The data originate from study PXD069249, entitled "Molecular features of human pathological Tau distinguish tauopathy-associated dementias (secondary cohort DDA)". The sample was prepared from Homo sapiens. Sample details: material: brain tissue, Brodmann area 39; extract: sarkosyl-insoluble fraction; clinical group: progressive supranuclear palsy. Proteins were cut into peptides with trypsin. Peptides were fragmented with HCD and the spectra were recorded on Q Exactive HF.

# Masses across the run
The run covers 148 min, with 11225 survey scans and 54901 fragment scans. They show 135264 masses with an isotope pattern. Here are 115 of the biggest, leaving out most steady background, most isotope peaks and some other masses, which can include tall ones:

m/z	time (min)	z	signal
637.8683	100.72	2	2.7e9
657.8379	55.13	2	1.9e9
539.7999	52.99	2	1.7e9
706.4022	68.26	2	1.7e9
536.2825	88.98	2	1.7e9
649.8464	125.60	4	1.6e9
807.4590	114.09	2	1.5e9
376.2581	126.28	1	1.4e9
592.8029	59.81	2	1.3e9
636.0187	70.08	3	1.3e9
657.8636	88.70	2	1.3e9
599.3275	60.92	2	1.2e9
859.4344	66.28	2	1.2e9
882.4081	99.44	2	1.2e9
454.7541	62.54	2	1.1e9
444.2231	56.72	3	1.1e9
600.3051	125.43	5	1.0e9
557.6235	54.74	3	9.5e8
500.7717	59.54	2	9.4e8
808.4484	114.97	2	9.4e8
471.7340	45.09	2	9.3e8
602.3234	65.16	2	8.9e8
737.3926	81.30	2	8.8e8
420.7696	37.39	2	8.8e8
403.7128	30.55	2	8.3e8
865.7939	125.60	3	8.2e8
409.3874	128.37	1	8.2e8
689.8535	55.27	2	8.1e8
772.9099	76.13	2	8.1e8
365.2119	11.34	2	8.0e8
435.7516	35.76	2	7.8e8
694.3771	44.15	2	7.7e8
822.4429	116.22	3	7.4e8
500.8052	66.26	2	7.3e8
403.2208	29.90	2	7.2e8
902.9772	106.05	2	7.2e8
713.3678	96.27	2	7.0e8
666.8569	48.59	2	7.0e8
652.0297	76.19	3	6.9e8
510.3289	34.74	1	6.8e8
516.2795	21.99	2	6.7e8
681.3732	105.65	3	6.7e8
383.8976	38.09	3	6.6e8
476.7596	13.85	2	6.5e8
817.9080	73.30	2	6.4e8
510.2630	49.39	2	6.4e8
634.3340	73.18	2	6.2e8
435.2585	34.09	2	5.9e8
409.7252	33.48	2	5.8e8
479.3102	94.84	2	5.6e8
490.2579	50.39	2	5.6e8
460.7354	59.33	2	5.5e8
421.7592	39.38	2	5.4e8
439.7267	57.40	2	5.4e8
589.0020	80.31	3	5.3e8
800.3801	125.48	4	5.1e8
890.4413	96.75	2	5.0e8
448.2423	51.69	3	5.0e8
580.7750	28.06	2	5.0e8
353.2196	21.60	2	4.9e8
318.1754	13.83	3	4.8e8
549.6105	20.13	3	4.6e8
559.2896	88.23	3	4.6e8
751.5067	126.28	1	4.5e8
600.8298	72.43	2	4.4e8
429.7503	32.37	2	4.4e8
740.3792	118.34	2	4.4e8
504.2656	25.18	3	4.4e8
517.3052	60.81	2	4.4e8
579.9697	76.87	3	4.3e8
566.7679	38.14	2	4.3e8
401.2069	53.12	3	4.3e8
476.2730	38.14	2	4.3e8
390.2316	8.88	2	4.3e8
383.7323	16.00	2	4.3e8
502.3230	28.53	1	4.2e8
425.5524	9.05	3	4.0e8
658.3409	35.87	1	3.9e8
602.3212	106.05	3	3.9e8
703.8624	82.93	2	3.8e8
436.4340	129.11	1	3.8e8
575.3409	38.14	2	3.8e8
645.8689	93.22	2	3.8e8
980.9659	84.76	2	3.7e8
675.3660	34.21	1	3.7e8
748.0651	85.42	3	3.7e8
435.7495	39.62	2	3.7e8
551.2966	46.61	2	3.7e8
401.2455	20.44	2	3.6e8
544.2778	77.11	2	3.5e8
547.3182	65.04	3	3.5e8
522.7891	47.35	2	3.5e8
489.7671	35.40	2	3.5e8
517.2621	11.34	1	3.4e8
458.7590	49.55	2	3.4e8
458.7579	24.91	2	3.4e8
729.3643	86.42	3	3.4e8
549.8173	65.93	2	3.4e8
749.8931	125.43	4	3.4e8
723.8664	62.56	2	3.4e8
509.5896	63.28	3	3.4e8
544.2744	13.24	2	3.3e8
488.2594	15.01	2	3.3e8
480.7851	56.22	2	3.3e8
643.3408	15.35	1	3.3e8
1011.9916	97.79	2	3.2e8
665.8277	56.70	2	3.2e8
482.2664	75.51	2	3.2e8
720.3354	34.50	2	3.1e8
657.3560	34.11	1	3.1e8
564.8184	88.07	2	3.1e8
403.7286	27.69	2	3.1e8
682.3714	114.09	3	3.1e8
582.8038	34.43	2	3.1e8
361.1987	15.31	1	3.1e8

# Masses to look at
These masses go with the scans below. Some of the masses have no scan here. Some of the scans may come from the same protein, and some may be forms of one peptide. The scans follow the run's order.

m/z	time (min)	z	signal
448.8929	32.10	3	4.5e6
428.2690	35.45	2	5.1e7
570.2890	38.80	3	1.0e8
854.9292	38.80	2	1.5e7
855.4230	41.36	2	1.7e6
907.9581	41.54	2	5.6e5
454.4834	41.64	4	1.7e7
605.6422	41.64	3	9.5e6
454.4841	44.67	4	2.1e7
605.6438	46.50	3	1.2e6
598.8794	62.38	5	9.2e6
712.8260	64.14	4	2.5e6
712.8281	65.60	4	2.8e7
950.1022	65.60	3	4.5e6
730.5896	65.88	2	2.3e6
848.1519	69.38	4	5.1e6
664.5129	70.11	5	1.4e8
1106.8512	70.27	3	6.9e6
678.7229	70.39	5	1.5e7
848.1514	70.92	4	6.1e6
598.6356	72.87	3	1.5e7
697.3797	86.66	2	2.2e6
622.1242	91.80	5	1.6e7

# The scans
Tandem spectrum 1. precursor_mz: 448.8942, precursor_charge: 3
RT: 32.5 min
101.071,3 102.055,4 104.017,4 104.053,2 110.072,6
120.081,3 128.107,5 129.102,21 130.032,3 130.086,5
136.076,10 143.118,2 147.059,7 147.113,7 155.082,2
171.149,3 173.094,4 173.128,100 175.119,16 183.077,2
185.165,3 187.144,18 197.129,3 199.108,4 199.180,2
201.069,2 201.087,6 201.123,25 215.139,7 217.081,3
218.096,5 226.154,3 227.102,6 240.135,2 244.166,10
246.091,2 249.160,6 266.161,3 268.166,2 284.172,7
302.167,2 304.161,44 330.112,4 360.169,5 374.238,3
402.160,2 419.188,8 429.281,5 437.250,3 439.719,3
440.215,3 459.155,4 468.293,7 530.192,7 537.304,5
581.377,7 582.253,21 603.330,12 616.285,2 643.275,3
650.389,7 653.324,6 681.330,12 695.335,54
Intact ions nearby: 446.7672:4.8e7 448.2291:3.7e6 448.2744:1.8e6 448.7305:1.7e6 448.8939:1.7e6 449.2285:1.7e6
Possible identities:
1. LPECEAVC[Propionamide]GKPK (0.40)
2. none of these (0.60)
From: Haptoglobin (HP, P00738) (or a close relative), if the peptide is right
Explained peaks:
  102.055 imm. E
  129.102 y1-H2O
  130.086 y1-NH3
  147.113 y1
  226.154 y2-H2O
  244.166 y2
  302.167 y5++
  429.281 y4
  603.330 y5
  643.275 b6

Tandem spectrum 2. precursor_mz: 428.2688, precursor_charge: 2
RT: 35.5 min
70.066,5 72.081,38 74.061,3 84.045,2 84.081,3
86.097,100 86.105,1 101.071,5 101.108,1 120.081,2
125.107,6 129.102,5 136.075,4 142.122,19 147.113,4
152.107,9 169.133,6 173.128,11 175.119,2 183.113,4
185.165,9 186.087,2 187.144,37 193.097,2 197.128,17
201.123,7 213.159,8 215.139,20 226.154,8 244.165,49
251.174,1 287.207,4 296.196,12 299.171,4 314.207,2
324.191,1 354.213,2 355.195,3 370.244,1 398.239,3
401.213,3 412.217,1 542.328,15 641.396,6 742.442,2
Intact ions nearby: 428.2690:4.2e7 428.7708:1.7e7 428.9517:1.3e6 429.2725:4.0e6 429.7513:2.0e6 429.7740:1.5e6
Possible identities: no reliable match

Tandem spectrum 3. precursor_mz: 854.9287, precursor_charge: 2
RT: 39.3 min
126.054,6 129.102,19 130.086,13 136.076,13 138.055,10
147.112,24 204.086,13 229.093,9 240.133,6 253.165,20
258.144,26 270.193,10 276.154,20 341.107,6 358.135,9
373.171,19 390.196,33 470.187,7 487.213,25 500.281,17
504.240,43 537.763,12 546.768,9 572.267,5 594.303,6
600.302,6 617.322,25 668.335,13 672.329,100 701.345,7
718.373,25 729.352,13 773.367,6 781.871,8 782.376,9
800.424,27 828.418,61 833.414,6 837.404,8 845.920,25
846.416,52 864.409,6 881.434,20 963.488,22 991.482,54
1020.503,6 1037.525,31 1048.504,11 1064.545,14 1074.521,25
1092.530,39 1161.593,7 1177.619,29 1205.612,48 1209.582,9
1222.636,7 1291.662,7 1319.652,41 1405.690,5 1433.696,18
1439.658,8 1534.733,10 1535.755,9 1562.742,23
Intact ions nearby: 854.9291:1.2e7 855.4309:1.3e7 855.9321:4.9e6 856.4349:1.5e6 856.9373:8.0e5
Possible identities:
1. LRTEGDGVYTLNNEK (0.99)
From: Haptoglobin (HP, P00738)
Explained peaks:
  129.102 y1-H2O
  130.086 y1-NH3
  136.076 imm. Y
  147.112 y1
  229.093 NN internal
  253.165 b2-NH3
  258.144 y2-H2O
  270.193 b2
  276.154 y2
  358.135 NNE internal
  373.171 y3-NH3
  390.196 y3
  487.213 y4-NH3
  500.281 b4
  504.240 y4
  537.763 b10-H2O++
  546.768 b10++
  594.303 b11-H2O++
  600.302 y5-NH3
  617.322 y5
  672.329 b6
  701.345 y6-NH3
  718.373 y6
  729.352 b7
  773.367 b14-NH3++
  781.871 b14++
  782.376 b14++ iso1
  800.424 a8
  828.418 b8
  845.920 p-H2O++
  846.416 p-NH3++
  864.409 y7-NH3
  881.434 y7
  963.488 a9
  991.482 b9
  1020.503 y9-NH3
  1037.525 y9
  1074.521 b10-H2O
  1092.530 b10
  1177.619 a11
  1205.612 b11
  1209.582 y11
  1291.662 a12
  1319.652 b12
  1433.696 b13
  1439.658 y13
  1562.742 b14

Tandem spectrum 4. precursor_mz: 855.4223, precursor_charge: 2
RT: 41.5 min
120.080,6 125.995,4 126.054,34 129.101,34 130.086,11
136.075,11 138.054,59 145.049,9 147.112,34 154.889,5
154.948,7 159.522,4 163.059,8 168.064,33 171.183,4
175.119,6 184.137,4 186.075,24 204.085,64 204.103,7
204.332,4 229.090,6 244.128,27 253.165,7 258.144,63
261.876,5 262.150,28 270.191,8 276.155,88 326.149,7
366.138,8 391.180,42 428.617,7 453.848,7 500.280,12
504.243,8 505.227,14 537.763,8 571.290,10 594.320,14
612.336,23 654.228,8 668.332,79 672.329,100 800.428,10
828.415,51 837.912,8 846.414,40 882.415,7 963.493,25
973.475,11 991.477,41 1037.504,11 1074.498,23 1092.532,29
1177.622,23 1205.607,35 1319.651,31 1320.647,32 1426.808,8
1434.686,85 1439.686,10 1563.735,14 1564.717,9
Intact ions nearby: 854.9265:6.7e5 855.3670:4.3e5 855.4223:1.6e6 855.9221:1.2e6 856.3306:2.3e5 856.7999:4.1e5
Against scan 3, this peptide measures about 0.99 Da heavier. Recurring here: scan 3's b6, b8, b9, b10, b11, b12, y1 and y2. Shifted by that mass: scan 3's b13 to 1434.686, b14 to 1563.735, y3 to 391.180, y4 to 505.227, y7 to 882.415.
Possible identities:
1. LRTEGDGVYTLNN[Deamidated]EK (0.99)
From: Haptoglobin (HP, P00738)
Explained peaks:
  129.101 y1-H2O
  130.086 y1-NH3
  136.075 imm. Y
  147.112 y1
  253.165 b2-NH3
  258.144 y2-H2O
  270.191 b2
  276.155 y2
  391.180 y3
  500.280 b4
  505.227 y4
  537.763 b10-H2O++
  672.329 b6
  828.415 b8
  846.414 p-H2O++
  882.415 y7
  973.475 b9-H2O
  991.477 b9
  1092.532 b10
  1177.622 a11
  1205.607 b11
  1319.651 b12
  1320.647 b12 iso1
  1434.686 b13
  1563.735 b14

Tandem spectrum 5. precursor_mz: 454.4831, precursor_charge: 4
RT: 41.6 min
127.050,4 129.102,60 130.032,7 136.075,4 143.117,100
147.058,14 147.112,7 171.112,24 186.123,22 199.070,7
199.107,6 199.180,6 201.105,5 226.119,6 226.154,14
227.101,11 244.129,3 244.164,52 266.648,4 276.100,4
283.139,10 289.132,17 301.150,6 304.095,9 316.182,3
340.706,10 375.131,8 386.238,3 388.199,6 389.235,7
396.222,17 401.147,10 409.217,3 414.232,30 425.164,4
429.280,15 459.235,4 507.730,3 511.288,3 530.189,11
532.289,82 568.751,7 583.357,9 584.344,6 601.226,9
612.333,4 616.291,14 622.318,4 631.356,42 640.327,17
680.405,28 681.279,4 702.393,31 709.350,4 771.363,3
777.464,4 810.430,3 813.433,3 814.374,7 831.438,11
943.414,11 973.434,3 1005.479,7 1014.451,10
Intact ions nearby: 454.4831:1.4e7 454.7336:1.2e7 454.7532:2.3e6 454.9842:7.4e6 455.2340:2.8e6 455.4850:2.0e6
Possible identities:
1. AVGDKLPEC[Propionamide]EAVCGKPK (0.90)
From: Haptoglobin (HP, P00738) (or a close relative)
Explained peaks:
  129.102 y1-H2O
  143.117 a2
  147.112 y1
  171.112 b2
  186.123 GK internal
  199.107 PE-CO internal
  226.154 y2-H2O
  227.101 PE internal
  244.129 DK internal
  244.164 y2
  266.648 y5++
  276.100 EC[Propionamide]-CO internal
  289.132 CGK internal
  301.150 GDK internal
  304.095 EC[Propionamide] internal
  316.182 y6++
  375.131 C[Propionamide]EA internal
  388.199 VCGK internal
  401.147 PEC[Propionamide] internal
  414.232 GDKL internal
  429.280 y4
  530.189 PEC[Propionamide]E internal
  532.289 y5
  601.226 PEC[Propionamide]EA internal
  616.291 y11++
  631.356 y6
  702.393 y7
  810.430 b8
  813.433 y8-H2O
  831.438 y8
  1005.479 y9

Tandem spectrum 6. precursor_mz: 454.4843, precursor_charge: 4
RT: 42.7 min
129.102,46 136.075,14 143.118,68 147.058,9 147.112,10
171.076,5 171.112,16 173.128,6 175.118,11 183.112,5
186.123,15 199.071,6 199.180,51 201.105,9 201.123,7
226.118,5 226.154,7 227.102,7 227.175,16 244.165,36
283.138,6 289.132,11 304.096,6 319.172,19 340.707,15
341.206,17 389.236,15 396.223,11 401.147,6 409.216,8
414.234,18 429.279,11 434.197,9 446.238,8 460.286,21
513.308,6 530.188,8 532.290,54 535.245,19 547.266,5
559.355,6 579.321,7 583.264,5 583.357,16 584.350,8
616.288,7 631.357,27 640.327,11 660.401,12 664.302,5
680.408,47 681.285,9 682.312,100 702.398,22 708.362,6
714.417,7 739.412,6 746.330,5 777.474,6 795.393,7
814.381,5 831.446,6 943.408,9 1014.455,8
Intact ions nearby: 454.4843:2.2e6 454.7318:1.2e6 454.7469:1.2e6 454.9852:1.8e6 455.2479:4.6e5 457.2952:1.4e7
The same precursor as scan 5. The peaks in common include scan 5's y1, y2, y4, y5, y6, y7, y8 and y11++.
Possible identities:
1. AVGDKLPEC[Propionamide]EAVCGKPK (0.70)
2. none of these (0.30)
From: Haptoglobin (HP, P00738) (or a close relative), if the peptide is right
Explained peaks:
  129.102 y1-H2O
  143.118 a2
  147.112 y1
  171.112 b2
  226.154 y2-H2O
  244.165 y2
  289.132 CGK internal
  341.206 b7++
  401.147 PEC[Propionamide] internal
  414.234 GDKL internal
  429.279 y4
  530.188 PEC[Propionamide]E internal
  532.290 y5
  584.350 b6
  616.288 y11++
  631.357 y6
  702.398 y7
  814.381 y15-NH3++
  831.446 y8

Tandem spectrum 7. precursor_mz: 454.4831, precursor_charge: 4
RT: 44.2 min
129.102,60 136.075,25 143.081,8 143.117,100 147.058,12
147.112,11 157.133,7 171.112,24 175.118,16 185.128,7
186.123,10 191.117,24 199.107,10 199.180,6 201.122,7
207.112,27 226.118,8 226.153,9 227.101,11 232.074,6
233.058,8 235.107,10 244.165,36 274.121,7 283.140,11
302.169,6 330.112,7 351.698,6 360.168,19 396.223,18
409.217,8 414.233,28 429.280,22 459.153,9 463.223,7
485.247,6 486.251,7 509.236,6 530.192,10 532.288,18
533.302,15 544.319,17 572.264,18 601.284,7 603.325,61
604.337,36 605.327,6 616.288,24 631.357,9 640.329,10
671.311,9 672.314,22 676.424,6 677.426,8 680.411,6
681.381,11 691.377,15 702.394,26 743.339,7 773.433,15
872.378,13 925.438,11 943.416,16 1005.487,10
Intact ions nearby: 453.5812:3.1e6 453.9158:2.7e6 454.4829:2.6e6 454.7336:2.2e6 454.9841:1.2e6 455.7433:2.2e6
The same precursor as scan 5, but 3 min later. A modification may sit on another residue here, which would move the fragments between the two sites. The peaks in common include scan 5's b2, y1, y2, y4, y9 and y11++.
Possible identities:
1. AVGDKLPECEAVC[Propionamide]GKPK (0.90)
From: Haptoglobin (HP, P00738) (or a close relative)
Explained peaks:
  129.102 y1-H2O
  143.117 a2
  147.112 y1
  171.112 b2
  226.153 y2-H2O
  244.165 y2
  302.169 y5++
  330.112 PEC internal
  351.698 y6++
  360.168 C[Propionamide]GK internal
  414.233 GDKL internal
  429.280 y4
  459.153 PECE internal
  530.192 PECEA internal
  603.325 y5
  616.288 y11++
  681.381 b7
  702.394 y6
  773.433 y7
  1005.487 y9

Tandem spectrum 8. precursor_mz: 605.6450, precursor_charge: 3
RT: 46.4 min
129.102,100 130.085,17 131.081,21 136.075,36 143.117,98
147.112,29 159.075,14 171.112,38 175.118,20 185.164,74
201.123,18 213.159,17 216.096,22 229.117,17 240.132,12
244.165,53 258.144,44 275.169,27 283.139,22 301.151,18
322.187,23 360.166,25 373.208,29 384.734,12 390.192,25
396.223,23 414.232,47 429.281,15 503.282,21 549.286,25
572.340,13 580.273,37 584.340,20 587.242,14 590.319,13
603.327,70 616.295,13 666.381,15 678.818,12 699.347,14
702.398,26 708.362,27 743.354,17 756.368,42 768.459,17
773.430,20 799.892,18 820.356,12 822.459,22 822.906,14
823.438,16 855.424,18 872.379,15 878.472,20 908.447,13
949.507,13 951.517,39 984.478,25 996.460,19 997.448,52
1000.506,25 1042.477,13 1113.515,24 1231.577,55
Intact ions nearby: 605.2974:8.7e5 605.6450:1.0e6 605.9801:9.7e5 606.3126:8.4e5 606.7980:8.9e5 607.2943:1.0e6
Same neutral mass as scan 5, at another charge, but 5 min later. A modification may sit on another residue here, which would move the fragments between the two sites. Shared peaks include scan 5's b2, y1, y2, y4 and y11++.
Possible identities:
1. AVGDKLPECEAVC[Propionamide]GKPK (0.90)
From: Haptoglobin (HP, P00738) (or a close relative)
Explained peaks:
  129.102 y1-H2O
  130.085 y1-NH3
  143.117 a2
  147.112 y1
  171.112 b2
  244.165 y2
  301.151 GDK internal
  414.232 GDKL internal
  429.281 y4
  584.340 b6
  603.327 y5
  616.295 y11++
  702.398 y6
  773.430 y7
  822.906 y15++
  1042.477 b10
  1113.515 b11
  1231.577 y11

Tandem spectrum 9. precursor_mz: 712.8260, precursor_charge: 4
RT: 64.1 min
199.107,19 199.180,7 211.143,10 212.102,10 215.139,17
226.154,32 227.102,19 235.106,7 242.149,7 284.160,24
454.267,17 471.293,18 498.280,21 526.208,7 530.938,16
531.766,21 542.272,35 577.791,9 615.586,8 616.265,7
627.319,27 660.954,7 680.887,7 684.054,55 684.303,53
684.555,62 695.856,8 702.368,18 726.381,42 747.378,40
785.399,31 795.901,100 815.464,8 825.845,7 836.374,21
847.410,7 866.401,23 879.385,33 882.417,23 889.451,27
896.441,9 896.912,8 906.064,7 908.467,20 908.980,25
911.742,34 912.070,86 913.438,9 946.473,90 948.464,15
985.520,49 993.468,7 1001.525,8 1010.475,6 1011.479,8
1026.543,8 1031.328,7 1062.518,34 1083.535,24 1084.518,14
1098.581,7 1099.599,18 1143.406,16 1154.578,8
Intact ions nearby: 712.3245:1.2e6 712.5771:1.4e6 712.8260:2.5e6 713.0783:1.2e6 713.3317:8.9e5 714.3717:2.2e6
Possible identities:
1. LPECEADDGCPKPPEIAHGYVEHSVR (0.90)
From: Haptoglobin (HP, P00738)
Explained peaks:
  211.143 b2
  498.280 y4
  530.938 y14+++
  542.272 y9++
  577.791 y10++
  627.319 y5
  684.555 y25++++
  726.381 y6
  747.378 y13++
  795.901 y14++
  889.451 y7
  908.467 y16++
  946.473 y8
  1083.535 y9
  1154.578 y10

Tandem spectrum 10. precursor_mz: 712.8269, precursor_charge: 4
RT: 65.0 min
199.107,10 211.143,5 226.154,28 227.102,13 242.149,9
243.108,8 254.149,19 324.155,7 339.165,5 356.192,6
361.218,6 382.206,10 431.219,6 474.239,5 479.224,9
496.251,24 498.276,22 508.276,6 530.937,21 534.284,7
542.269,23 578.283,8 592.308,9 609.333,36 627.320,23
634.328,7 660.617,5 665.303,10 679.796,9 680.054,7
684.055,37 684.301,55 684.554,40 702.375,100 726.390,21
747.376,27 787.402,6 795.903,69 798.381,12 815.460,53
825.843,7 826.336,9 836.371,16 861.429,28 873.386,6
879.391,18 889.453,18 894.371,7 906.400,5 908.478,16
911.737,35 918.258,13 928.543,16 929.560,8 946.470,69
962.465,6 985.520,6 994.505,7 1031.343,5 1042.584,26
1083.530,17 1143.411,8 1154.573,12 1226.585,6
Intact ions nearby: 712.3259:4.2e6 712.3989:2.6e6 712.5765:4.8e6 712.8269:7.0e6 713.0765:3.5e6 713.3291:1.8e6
Same precursor as scan 9. Recurring here: that scan's y9, y9++, y10, y13++, y14++, y14+++, y16++ and y25++++.
Possible identities:
1. LPECEADDGCPKPPEIAHGYVEHSVR (0.90)
From: Haptoglobin (HP, P00738)
Explained peaks:
  211.143 b2
  324.155 PPE internal
  361.218 y3
  498.276 y4
  508.276 PPEIA internal
  530.937 y14+++
  542.269 y9++
  627.320 y5
  634.328 y11++
  684.554 y25++++
  726.390 y6
  747.376 y13++
  795.903 y14++
  889.453 y7
  908.478 y16++
  946.470 y8
  1083.530 y9
  1154.573 y10

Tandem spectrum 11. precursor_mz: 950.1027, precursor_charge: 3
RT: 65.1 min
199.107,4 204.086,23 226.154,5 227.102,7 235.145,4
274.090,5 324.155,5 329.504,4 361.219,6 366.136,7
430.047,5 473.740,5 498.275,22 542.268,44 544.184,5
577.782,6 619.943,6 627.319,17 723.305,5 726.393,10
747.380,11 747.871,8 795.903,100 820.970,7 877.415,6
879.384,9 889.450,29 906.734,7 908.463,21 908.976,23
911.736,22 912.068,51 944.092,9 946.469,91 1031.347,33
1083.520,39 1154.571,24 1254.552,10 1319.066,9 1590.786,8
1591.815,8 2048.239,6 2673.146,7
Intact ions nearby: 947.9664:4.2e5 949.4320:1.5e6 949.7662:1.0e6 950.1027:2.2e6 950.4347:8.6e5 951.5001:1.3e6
The same neutral mass as scan 10, in a different charge state and at about the same time. Recurring here: scan 10's y7, y8, y9, y9++, y10, y13++, y14++ and y16++.
Possible identities:
1. LPECEADDGCPKPPEIAHGYVEHSVR (0.90)
From: Haptoglobin (HP, P00738)
Explained peaks:
  199.107 PE-CO internal
  226.154 PK internal
  227.102 PE internal
  324.155 PPE internal
  361.219 y3
  473.740 y8++
  498.275 y4
  542.268 y9++
  577.782 y10++
  627.319 y5
  726.393 y6
  747.380 y13++
  795.903 y14++
  889.450 y7
  908.463 y16++
  944.092 p-H2O+++
  946.469 y8
  1083.520 y9
  1154.571 y10
  1590.786 y14

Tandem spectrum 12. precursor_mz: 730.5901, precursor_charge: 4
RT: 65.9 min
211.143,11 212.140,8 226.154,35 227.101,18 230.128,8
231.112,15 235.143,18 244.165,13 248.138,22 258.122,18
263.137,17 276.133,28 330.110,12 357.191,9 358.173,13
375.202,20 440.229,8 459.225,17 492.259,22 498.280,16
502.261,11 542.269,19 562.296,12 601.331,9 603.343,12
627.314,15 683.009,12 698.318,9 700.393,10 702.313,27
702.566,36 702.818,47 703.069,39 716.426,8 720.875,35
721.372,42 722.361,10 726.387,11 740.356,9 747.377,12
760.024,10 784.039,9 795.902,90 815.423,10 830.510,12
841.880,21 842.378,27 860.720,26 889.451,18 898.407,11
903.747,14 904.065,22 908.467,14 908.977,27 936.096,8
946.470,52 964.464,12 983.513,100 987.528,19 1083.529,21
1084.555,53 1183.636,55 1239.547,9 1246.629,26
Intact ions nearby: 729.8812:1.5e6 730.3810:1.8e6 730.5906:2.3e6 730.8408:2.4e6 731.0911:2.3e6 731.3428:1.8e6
Possible identities:
1. LPEC[Propionamide]EADDGCPKPPEIAHGYVEHSVR (0.35)
2. none of these (0.65)
From: Haptoglobin (HP, P00738), if the peptide is right
Explained peaks:
  211.143 b2
  498.280 y4
  542.269 y9++
  627.314 y5
  702.313 y25++++
  702.566 y25++++ iso1
  702.818 y25++++ iso2
  703.069 y25++++ iso3
  726.387 y6
  747.377 y13++
  795.902 y14++
  860.720 y23+++
  889.451 y7
  903.747 y24+++
  908.467 y16++
  936.096 y25+++
  946.470 y8
  1083.529 y9

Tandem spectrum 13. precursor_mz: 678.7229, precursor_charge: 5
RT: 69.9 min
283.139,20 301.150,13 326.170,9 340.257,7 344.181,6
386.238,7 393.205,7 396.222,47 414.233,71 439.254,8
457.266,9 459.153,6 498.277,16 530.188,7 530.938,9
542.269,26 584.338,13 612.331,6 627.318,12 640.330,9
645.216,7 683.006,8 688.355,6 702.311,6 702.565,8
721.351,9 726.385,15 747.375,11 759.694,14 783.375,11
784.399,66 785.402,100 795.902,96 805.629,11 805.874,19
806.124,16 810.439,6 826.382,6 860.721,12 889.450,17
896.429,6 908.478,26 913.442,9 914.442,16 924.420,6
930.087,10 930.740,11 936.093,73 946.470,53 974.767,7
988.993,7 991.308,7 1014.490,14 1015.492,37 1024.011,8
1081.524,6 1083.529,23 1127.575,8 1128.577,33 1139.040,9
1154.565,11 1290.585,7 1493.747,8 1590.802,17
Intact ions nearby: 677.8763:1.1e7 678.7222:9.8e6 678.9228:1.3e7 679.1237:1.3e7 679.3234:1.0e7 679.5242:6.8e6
Relative to scan 11, the neutral mass is about 541.29 Da heavier. Recurring here: scan 11's y8, y9, y9++, y10, y13++, y14, y14++ and y16++.
Possible identities:
1. AVGDKLPECEADDGC[Propionamide]PKPPEIAHGYVEHSVR (0.75)
2. none of these (0.25)
From: Haptoglobin (HP, P00738), if the peptide is right
Explained peaks:
  301.150 GDK internal
  414.233 GDKL internal
  459.153 PECE internal
  498.277 y4
  530.188 PECEA internal
  530.938 y14+++
  542.269 y9++
  584.338 b6
  627.318 y5
  645.216 PECEAD internal
  683.006 y18+++
  721.351 y19+++
  726.385 y6
  747.375 y13++
  759.694 y20+++
  783.375 y21+++
  795.902 y14++
  810.439 b8
  826.382 y22+++
  860.721 y23+++
  889.450 y7
  908.478 y16++
  913.442 b9
  936.093 y25+++
  946.470 y8
  1015.492 y18-NH3++
  1024.011 y18++
  1081.524 y19++
  1083.529 y9
  1139.040 y20++
  1154.565 y10
  1290.585 y23++
  1493.747 y13
  1590.802 y14

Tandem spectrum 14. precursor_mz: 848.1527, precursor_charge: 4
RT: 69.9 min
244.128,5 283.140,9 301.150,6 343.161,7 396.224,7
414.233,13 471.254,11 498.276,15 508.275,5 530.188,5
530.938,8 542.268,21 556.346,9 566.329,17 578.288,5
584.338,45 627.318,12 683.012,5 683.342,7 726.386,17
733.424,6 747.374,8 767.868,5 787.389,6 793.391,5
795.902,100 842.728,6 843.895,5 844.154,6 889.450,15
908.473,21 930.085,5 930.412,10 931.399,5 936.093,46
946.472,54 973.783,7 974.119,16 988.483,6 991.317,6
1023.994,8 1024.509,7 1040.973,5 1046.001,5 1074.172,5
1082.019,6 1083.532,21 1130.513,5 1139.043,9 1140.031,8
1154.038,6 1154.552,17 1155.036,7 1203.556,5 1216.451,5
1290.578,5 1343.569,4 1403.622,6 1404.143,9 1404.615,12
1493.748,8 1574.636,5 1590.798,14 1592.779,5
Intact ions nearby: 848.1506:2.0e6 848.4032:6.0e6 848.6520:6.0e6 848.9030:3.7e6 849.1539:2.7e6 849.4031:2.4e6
Relative to scan 11, the neutral mass is about 541.30 Da heavier. Shared peaks include that scan's y8, y9, y9++, y10, y13++, y14, y14++ and y16++.
Possible identities:
1. AVGDKLPEC[Propionamide]EADDGCPKPPEIAHGYVEHSVR (0.75)
2. none of these (0.25)
From: Haptoglobin (HP, P00738), if the peptide is right
Explained peaks:
  244.128 DK internal
  301.150 GDK internal
  343.161 b4
  414.233 GDKL internal
  471.254 b5
  498.276 y4
  508.275 PPEIA internal
  530.188 PEC[Propionamide]E internal
  530.938 y14+++
  542.268 y9++
  556.346 a6
  566.329 b6-H2O
  584.338 b6
  627.318 y5
  726.386 y6
  747.374 y13++
  787.389 y14-NH3++
  795.902 y14++
  843.895 p-NH3++++
  889.450 y7
  908.473 y16++
  936.093 y25+++
  946.472 y8
  973.783 y26+++
  974.119 y26+++ iso1
  988.483 y18++
  1046.001 y19++
  1083.532 y9
  1130.513 y21-NH3++
  1139.043 y21++
  1154.038 b22++
  1154.552 y10
  1203.556 y22++
  1290.578 y23++
  1403.622 y25++
  1493.748 y13
  1574.636 b15
  1590.798 y14

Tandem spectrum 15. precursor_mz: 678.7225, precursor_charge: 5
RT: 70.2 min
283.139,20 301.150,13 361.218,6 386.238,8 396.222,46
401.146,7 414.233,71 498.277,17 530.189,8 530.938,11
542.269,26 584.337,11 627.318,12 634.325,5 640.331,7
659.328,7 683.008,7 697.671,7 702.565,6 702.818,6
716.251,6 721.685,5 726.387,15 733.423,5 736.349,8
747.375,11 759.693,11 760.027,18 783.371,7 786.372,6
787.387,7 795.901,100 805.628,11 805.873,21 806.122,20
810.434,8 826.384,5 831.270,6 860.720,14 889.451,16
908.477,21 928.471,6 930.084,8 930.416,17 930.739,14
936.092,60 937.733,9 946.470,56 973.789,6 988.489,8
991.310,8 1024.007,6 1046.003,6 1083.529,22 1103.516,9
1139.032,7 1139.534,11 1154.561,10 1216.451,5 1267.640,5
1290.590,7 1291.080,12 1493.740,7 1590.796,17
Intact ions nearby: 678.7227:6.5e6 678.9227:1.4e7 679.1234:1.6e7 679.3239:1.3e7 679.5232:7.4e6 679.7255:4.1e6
Compared with scan 11, this peptide measures about 541.29 Da heavier. Recurring here: scan 11's y8, y9, y9++, y10, y13++, y14, y14++ and y16++.
Possible identities:
1. AVGDKLPEC[Propionamide]EADDGCPKPPEIAHGYVEHSVR (0.70)
2. none of these (0.30)
From: Haptoglobin (HP, P00738), if the peptide is right
Explained peaks:
  301.150 GDK internal
  361.218 y3
  401.146 PEC[Propionamide] internal
  414.233 GDKL internal
  498.277 y4
  530.189 PEC[Propionamide]E internal
  530.938 y14+++
  542.269 y9++
  584.337 b6
  627.318 y5
  634.325 y11++
  659.328 y18+++
  697.671 y19+++
  716.251 PEC[Propionamide]EAD internal
  726.387 y6
  747.375 y13++
  759.693 y21+++
  760.027 y21+++ iso1
  787.387 y14-NH3++
  795.901 y14++
  810.434 b8
  860.720 y23+++
  889.451 y7
  908.477 y16++
  936.092 y25+++
  946.470 y8
  973.789 y26+++
  988.489 y18++
  1046.003 y19++
  1083.529 y9
  1103.516 y20++
  1139.032 y21++
  1139.534 y21++ iso1
  1154.561 y10
  1267.640 y11
  1290.590 y23++
  1291.080 y23++ iso1
  1493.740 y13
  1590.796 y14

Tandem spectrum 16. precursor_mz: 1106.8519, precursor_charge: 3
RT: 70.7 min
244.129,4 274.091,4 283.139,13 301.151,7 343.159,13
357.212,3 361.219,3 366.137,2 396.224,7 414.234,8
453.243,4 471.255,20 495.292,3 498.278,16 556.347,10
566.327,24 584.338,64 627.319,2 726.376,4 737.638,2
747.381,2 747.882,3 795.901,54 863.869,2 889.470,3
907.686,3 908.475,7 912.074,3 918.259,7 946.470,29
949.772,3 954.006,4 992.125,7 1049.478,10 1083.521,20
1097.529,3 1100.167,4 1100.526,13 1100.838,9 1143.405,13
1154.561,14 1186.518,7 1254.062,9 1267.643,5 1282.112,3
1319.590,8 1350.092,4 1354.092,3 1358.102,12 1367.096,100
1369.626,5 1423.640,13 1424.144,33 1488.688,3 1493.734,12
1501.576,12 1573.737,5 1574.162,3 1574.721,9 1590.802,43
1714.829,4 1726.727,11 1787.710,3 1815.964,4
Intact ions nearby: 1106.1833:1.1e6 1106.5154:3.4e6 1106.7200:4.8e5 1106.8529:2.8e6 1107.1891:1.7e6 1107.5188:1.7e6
Against scan 11, this peptide measures about 470.25 Da heavier. The peaks in common include that scan's y6, y8, y9, y10, y13++, y14, y14++ and y16++.
Possible identities:
1. AVGDKLPECEADDGCPKPPEIAHGYVEHSVR (0.99)
From: Haptoglobin (HP, P00738)
Explained peaks:
  244.129 DK internal
  301.151 GDK internal
  343.159 b4
  357.212 DKL internal
  361.219 y3
  414.234 GDKL internal
  453.243 b5-H2O
  471.255 b5
  498.278 y4
  556.347 a6
  566.327 b6-H2O
  584.338 b6
  627.319 y5
  726.376 y6
  747.381 y13++
  747.882 y13++ iso1
  795.901 y14++
  889.470 y7
  908.475 y16++
  946.470 y8
  1083.521 y9
  1100.838 p-H2O+++
  1154.561 y10
  1267.643 y11
  1319.590 y24++
  1488.688 y27++
  1493.734 y13
  1574.721 y29++
  1590.802 y14
  1815.964 y16

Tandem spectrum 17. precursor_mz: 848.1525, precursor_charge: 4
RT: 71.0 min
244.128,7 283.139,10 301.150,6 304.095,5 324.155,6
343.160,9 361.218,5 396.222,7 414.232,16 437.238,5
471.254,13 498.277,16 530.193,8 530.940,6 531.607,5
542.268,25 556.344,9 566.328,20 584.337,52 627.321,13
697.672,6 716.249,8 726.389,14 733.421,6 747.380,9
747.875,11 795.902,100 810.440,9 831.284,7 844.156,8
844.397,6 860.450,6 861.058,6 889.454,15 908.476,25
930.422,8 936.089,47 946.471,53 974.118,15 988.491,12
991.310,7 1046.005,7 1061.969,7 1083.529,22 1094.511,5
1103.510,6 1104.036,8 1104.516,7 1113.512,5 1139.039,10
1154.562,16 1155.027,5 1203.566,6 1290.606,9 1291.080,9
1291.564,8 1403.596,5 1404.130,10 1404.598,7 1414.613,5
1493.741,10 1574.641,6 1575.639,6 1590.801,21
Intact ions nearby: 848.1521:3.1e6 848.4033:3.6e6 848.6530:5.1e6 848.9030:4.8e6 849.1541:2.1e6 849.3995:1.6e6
Compared with scan 16, this peptide measures about 71.05 Da heavier. Recurring here: scan 16's y8, y9, y10, y13, y13++, y14, y14++ and y16++.
Possible identities:
1. AVGDKLPEC[Propionamide]EADDGCPKPPEIAHGYVEHSVR (0.90)
From: Haptoglobin (HP, P00738)
Explained peaks:
  244.128 DK internal
  301.150 GDK internal
  304.095 EC[Propionamide] internal
  324.155 PPE internal
  343.160 b4
  361.218 y3
  414.232 GDKL internal
  437.238 PPEI internal
  471.254 b5
  498.277 y4
  530.193 PEC[Propionamide]E internal
  530.940 y14+++
  542.268 y9++
  556.344 a6
  566.328 b6-H2O
  584.337 b6
  627.321 y5
  697.672 y19+++
  716.249 PEC[Propionamide]EAD internal
  726.389 y6
  747.380 y13++
  795.902 y14++
  810.440 b8
  889.454 y7
  908.476 y16++
  936.089 y25+++
  946.471 y8
  988.491 y18++
  1046.005 y19++
  1061.969 b20++
  1083.529 y9
  1094.511 y20-H2O++
  1103.510 y20++
  1113.512 b10
  1139.039 y21++
  1154.562 y10
  1203.566 y22++
  1414.613 b13
  1493.741 y13
  1574.641 b15
  1575.639 b15 iso1
  1590.801 y14

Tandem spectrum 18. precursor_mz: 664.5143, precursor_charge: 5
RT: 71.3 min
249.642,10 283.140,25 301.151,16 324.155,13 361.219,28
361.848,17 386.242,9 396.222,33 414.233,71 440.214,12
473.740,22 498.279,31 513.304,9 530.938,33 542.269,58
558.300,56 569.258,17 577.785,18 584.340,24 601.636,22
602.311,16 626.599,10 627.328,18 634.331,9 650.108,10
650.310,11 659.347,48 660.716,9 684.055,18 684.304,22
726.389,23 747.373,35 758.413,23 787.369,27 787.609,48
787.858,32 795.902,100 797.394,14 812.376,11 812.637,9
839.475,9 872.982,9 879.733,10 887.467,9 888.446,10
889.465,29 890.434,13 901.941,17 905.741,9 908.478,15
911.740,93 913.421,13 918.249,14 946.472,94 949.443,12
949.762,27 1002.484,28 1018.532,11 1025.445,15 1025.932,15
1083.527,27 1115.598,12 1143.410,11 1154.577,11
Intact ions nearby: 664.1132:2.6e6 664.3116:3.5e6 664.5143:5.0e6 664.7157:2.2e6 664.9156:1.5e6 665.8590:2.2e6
The same neutral mass as scan 16, at another charge. Shared peaks include that scan's y6, y7, y8, y9, y10, y13++, y14++ and y16++.
Possible identities:
1. AVGDKLPECEADDGCPKPPEIAHGYVEHSVR (0.90)
From: Haptoglobin (HP, P00738)
Explained peaks:
  249.642 y4++
  301.151 GDK internal
  324.155 PPE internal
  361.219 y3
  361.848 y9+++
  414.233 GDKL internal
  473.740 y8++
  498.279 y4
  530.938 y14+++
  542.269 y9++
  577.785 y10++
  584.340 b6
  627.328 y5
  634.331 y11++
  650.310 y30^5
  726.389 y6
  747.373 y13++
  795.902 y14++
  889.465 y7
  908.478 y16++
  913.421 b18++
  946.472 y8
  1025.445 b10-NH3
  1083.527 y9
  1154.577 y10

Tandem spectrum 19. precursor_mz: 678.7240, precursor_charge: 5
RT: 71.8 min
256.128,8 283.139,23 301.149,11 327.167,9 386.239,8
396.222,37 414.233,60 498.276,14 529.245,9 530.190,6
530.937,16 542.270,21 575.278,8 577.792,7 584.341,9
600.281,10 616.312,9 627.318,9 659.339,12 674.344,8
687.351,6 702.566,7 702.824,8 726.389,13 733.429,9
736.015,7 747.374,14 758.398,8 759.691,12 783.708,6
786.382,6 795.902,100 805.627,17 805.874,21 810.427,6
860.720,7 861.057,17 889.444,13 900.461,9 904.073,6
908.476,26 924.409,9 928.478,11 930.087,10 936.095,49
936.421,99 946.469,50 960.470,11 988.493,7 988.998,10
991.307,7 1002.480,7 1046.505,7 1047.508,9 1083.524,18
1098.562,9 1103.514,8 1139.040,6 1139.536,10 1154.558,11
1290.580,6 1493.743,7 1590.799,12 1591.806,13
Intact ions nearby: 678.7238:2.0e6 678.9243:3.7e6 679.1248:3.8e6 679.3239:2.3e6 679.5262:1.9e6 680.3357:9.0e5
Same neutral mass as scan 17, at another charge. The peaks in common include scan 17's y14, y14++, y14+++, y16++, y18++, y20++, y21++ and y25+++.
Possible identities:
1. AVGDKLPEC[Propionamide]EADDGCPKPPEIAHGYVEHSVR (0.70)
2. none of these (0.30)
From: Haptoglobin (HP, P00738), if the peptide is right
Explained peaks:
  301.149 GDK internal
  414.233 GDKL internal
  498.276 y4
  530.190 PEC[Propionamide]E internal
  530.937 y14+++
  542.270 y9++
  577.792 y10++
  584.341 b6
  627.318 y5
  726.389 y6
  736.015 y20+++
  747.374 y13++
  759.691 y21+++
  795.902 y14++
  810.427 b8
  860.720 y23+++
  861.057 y23+++ iso1
  889.444 y7
  908.476 y16++
  936.095 y25+++
  946.469 y8
  988.493 y18++
  988.998 y18++ iso1
  1083.524 y9
  1103.514 y20++
  1139.040 y21++
  1139.536 y21++ iso1
  1154.558 y10
  1290.580 y23++
  1493.743 y13
  1590.799 y14
  1591.806 y14 iso1

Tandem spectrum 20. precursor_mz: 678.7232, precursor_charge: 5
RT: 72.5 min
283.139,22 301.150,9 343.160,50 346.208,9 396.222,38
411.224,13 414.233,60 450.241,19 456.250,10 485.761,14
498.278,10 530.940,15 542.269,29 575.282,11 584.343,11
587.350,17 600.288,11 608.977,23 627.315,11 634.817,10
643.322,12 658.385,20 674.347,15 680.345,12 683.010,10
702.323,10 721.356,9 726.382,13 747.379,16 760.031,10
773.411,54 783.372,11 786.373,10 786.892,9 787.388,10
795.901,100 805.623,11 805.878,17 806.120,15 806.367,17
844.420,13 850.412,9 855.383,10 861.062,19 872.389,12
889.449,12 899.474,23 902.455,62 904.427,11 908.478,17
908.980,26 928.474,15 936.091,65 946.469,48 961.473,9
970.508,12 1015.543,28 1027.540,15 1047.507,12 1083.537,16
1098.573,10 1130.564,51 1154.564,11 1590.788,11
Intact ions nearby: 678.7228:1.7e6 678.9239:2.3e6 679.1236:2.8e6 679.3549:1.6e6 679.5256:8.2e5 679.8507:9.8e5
The same neutral mass as scan 17, at another charge, but 2 min later. A modification may sit on another residue here, which would move the fragments between the two sites. The peaks in common include scan 17's y9++, y10, y13++, y14, y14++, y14+++, y16++ and y25+++.
Possible identities:
1. AVGDKLPECEADDGC[Propionamide]PKPPEIAHGYVEHSVR (0.65)
2. none of these (0.35)
From: Haptoglobin (HP, P00738), if the peptide is right
Explained peaks:
  301.150 GDK internal
  343.160 b4
  411.224 PEIA internal
  414.233 GDKL internal
  498.278 y4
  530.940 y14+++
  542.269 y9++
  584.343 b6
  627.315 y5
  683.010 y18+++
  721.356 y19+++
  726.382 y6
  747.379 y13++
  783.372 y21+++
  786.892 y14-H2O++
  787.388 y14-NH3++
  795.901 y14++
  889.449 y7
  899.474 y16-H2O++
  908.478 y16++
  908.980 y16++ iso1
  928.474 y8-H2O
  936.091 y25+++
  946.469 y8
  1083.537 y9
  1154.564 y10
  1590.788 y14

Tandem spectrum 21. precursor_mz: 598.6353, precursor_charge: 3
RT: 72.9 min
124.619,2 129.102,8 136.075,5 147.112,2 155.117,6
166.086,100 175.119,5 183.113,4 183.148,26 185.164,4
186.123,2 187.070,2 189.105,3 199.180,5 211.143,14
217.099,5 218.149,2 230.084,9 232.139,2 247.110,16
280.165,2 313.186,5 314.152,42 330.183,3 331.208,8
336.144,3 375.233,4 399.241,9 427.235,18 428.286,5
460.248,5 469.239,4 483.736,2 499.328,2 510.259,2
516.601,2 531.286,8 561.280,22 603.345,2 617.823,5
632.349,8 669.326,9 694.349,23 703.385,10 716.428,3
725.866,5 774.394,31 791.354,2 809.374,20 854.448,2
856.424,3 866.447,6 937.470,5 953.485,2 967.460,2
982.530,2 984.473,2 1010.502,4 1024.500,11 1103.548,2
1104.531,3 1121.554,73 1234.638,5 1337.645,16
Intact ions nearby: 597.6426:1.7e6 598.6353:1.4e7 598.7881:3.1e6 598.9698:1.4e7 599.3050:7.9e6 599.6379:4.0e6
Possible identities:
1. VM[Oxidation]PICLPSKDYAEVGR (0.99)
From: Haptoglobin (HP, P00738)
Explained peaks:
  136.075 imm. Y
  175.119 y1
  183.113 b2-CH4SO
  183.148 PI-CO internal
  189.105 IC-CO internal
  211.143 PI internal
  217.099 IC internal
  232.139 y2
  247.110 b2
  280.165 b3-CH4SO
  313.186 PSK internal
  314.152 PIC internal
  330.183 ICL internal
  331.208 y3
  427.235 PICL internal
  460.248 y4
  469.239 y8++
  516.601 y14+++
  531.286 y5
  561.280 y10++
  617.823 y11++
  669.326 y12++
  694.349 y6
  725.866 y13++
  774.394 y14++
  809.374 y7
  937.470 y8
  1024.500 y9
  1103.548 y10-H2O
  1104.531 y10-NH3
  1121.554 y10
  1234.638 y11
  1337.645 y12

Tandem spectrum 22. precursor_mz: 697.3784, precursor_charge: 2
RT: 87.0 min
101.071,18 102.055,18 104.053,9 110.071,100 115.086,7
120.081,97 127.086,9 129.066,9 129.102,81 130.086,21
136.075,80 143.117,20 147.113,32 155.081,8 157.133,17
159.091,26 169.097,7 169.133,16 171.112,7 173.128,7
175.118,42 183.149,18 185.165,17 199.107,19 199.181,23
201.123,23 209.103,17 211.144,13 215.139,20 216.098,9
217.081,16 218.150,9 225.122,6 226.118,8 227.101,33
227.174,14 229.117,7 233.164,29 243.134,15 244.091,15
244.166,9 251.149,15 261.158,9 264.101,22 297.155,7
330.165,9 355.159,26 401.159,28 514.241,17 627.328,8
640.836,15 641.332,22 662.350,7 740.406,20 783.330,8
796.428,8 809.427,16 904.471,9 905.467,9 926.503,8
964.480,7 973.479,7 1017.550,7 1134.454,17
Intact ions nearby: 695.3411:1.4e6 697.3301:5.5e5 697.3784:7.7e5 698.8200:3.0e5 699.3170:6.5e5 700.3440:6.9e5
Possible identities:
1. IPEQSVLLLHACA (0.98)
From: Aspartate aminotransferase, mitochondrial (GOT2, P00505)
Explained peaks:
  101.071 imm. Q
  102.055 imm. E
  110.071 imm. H
  183.149 a2
  211.144 b2
  264.101 y3
  401.159 y4
  514.241 y5
  627.328 y6
  640.836 y12++
  641.332 y12++ iso1
  740.406 y7
  926.503 y9

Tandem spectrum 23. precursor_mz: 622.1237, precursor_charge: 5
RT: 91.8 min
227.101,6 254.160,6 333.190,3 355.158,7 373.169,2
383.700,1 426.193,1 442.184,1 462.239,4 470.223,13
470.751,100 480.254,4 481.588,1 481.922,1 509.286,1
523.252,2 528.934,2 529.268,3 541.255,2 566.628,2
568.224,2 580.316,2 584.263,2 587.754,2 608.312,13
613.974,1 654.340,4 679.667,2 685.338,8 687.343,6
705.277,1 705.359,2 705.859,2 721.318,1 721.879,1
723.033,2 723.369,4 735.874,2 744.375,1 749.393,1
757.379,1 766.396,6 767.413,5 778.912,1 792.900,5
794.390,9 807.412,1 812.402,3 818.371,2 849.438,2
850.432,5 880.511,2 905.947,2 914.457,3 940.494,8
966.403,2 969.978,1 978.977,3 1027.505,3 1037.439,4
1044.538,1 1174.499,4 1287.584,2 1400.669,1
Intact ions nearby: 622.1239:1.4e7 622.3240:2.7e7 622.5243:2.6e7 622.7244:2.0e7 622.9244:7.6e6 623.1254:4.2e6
Possible identities:
1. IPEQSVLLLHAC[Propionamide]AHNPTGVDPRPEQWK (0.35)
2. none of these (0.65)
From: Aspartate aminotransferase, mitochondrial (GOT2, P00505), if the peptide is right
Explained peaks:
  227.101 PE internal
  254.160 PR internal
  333.190 y2
  355.158 PEQ internal
  373.169 TGVD internal
  462.239 y7-NH3++
  470.223 PTGVD internal
  470.751 y7++
  480.254 PRPE internal
  541.255 PEQSV internal
  566.628 b15+++
  608.312 PRPEQ internal
  654.340 b6
  687.343 y5
  705.359 y12++
  705.859 y12++ iso1
  723.033 b20+++
  723.369 b20+++ iso1
  794.390 PRPEQW internal
  807.412 b22+++
  849.438 b15++
  880.511 b8
  940.494 y7

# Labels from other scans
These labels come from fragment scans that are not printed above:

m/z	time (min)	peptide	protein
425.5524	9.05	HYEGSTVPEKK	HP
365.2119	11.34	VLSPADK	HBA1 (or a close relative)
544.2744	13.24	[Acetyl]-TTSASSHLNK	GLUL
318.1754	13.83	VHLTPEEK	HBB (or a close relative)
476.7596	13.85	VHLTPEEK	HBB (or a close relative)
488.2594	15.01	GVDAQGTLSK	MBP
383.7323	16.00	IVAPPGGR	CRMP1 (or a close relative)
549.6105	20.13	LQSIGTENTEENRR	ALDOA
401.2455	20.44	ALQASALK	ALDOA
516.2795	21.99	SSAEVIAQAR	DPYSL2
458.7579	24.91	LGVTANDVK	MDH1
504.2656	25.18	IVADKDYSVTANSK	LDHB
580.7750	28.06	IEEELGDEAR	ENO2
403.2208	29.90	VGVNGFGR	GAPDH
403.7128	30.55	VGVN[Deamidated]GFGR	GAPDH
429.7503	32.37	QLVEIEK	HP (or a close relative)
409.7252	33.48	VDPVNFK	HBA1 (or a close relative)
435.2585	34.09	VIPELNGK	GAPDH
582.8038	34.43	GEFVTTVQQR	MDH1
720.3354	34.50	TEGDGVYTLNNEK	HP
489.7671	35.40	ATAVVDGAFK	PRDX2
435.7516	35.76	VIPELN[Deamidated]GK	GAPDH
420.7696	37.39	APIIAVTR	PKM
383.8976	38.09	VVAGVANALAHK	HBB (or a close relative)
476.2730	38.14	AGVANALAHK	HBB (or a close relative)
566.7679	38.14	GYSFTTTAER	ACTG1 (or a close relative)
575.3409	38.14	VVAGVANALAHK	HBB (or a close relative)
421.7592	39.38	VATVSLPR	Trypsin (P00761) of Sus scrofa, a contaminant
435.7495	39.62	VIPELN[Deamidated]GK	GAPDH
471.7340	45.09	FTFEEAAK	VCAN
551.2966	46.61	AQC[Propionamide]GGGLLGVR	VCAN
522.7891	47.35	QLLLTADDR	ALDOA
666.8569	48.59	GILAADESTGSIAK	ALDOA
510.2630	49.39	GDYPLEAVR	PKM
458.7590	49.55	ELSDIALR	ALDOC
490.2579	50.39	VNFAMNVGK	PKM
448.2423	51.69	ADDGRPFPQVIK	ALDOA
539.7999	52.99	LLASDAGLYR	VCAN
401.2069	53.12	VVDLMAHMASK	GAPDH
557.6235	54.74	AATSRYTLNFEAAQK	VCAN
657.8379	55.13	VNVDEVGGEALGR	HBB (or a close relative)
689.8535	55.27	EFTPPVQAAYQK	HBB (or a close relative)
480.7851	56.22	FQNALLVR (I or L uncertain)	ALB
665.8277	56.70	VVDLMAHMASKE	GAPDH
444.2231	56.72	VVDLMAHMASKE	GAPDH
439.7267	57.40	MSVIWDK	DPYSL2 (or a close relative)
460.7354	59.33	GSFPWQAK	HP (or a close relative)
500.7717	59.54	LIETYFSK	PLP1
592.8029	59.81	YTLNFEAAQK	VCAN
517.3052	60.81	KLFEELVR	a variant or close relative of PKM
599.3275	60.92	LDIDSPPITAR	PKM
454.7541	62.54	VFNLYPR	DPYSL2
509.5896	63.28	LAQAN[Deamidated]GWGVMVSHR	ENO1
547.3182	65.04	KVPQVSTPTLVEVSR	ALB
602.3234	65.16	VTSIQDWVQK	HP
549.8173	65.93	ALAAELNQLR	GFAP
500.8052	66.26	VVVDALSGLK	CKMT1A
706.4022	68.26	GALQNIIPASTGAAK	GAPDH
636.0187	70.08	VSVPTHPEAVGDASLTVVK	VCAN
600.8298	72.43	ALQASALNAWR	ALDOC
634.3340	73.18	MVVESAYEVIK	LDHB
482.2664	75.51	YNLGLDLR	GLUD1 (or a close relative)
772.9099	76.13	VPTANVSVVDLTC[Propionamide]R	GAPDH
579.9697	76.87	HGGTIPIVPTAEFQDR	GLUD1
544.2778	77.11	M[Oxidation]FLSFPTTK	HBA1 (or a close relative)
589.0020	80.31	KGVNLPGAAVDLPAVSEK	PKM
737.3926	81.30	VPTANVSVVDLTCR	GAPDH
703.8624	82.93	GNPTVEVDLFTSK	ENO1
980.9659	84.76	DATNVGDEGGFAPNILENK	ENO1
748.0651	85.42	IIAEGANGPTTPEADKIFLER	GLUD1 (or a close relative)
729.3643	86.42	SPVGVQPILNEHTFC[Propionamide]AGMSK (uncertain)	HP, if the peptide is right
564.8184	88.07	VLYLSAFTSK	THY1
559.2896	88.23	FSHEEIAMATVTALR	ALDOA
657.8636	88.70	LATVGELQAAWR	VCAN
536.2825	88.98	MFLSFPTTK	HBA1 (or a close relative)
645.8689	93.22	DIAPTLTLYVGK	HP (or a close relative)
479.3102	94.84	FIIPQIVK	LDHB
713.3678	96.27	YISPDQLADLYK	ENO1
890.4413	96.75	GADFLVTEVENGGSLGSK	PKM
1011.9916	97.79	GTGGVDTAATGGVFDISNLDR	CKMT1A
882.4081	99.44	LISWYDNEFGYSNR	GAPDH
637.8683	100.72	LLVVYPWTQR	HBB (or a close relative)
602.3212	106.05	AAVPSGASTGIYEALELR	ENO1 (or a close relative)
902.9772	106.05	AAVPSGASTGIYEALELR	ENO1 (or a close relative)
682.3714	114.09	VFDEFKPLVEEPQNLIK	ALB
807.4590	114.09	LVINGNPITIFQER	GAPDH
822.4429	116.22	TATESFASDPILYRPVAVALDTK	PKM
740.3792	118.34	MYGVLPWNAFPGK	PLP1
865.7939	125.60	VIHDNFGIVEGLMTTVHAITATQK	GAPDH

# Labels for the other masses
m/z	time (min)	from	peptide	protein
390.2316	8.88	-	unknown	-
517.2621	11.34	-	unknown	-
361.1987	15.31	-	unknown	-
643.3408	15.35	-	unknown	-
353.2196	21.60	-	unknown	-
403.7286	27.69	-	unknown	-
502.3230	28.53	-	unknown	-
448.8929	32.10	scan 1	LPECEAVC[Propionamide]GKPK (only a guess)	HP (or a close relative), if the peptide is right
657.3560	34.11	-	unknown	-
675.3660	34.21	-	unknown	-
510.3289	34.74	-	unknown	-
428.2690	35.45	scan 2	unknown	-
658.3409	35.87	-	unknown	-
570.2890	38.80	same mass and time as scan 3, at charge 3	LRTEGDGVYTLNNEK	HP
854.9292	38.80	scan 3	LRTEGDGVYTLNNEK	HP
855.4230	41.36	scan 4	LRTEGDGVYTLNN[Deamidated]EK	HP
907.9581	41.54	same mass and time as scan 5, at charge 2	AVGDKLPEC[Propionamide]EAVCGKPK	HP (or a close relative)
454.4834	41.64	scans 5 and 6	AVGDKLPEC[Propionamide]EAVCGKPK	HP (or a close relative)
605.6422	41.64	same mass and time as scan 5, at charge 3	AVGDKLPEC[Propionamide]EAVCGKPK	HP (or a close relative)
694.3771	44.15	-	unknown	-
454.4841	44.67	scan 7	AVGDKLPECEAVC[Propionamide]GKPK	HP (or a close relative)
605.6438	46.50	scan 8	AVGDKLPECEAVC[Propionamide]GKPK	HP (or a close relative)
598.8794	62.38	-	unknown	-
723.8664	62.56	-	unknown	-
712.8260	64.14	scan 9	LPECEADDGCPKPPEIAHGYVEHSVR	HP
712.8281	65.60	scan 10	LPECEADDGCPKPPEIAHGYVEHSVR	HP
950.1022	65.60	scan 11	LPECEADDGCPKPPEIAHGYVEHSVR	HP
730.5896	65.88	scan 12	LPEC[Propionamide]EADDGCPKPPEIAHGYVEHSVR (only a guess)	HP, if the peptide is right
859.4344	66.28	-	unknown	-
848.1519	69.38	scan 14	AVGDKLPEC[Propionamide]EADDGCPKPPEIAHGYVEHSVR (uncertain)	HP, if the peptide is right
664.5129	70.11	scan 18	AVGDKLPECEADDGCPKPPEIAHGYVEHSVR	HP
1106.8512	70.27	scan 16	AVGDKLPECEADDGCPKPPEIAHGYVEHSVR	HP
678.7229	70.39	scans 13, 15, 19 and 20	AVGDKLPECEADDGC[Propionamide]PKPPEIAHGYVEHSVR (uncertain)	HP, if the peptide is right
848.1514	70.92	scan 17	AVGDKLPEC[Propionamide]EADDGCPKPPEIAHGYVEHSVR	HP
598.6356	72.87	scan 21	VM[Oxidation]PICLPSKDYAEVGR	HP
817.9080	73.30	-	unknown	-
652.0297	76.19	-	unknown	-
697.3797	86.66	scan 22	IPEQSVLLLHACA	GOT2
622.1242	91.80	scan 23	IPEQSVLLLHAC[Propionamide]AHNPTGVDPRPEQWK (only a guess)	GOT2, if the peptide is right
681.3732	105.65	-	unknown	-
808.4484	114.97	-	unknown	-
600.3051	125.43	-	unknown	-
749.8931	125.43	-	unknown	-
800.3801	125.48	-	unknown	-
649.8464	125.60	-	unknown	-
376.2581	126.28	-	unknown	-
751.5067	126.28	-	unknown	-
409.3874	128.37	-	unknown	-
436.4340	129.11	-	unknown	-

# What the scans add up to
- Scans 3, 4, 5, 7, 8, 9, 10, 11, 16, 17, 18 and 21: 5 peptides of Haptoglobin (HP, P00738). These scans cover residues 78-108, 117-131, 137-153 and 262-277 of its 406 residues. 1 of the peptides could also come from a close relative. Scans 1, 6, 12, 13, 14, 15, 19 and 20 may belong here too.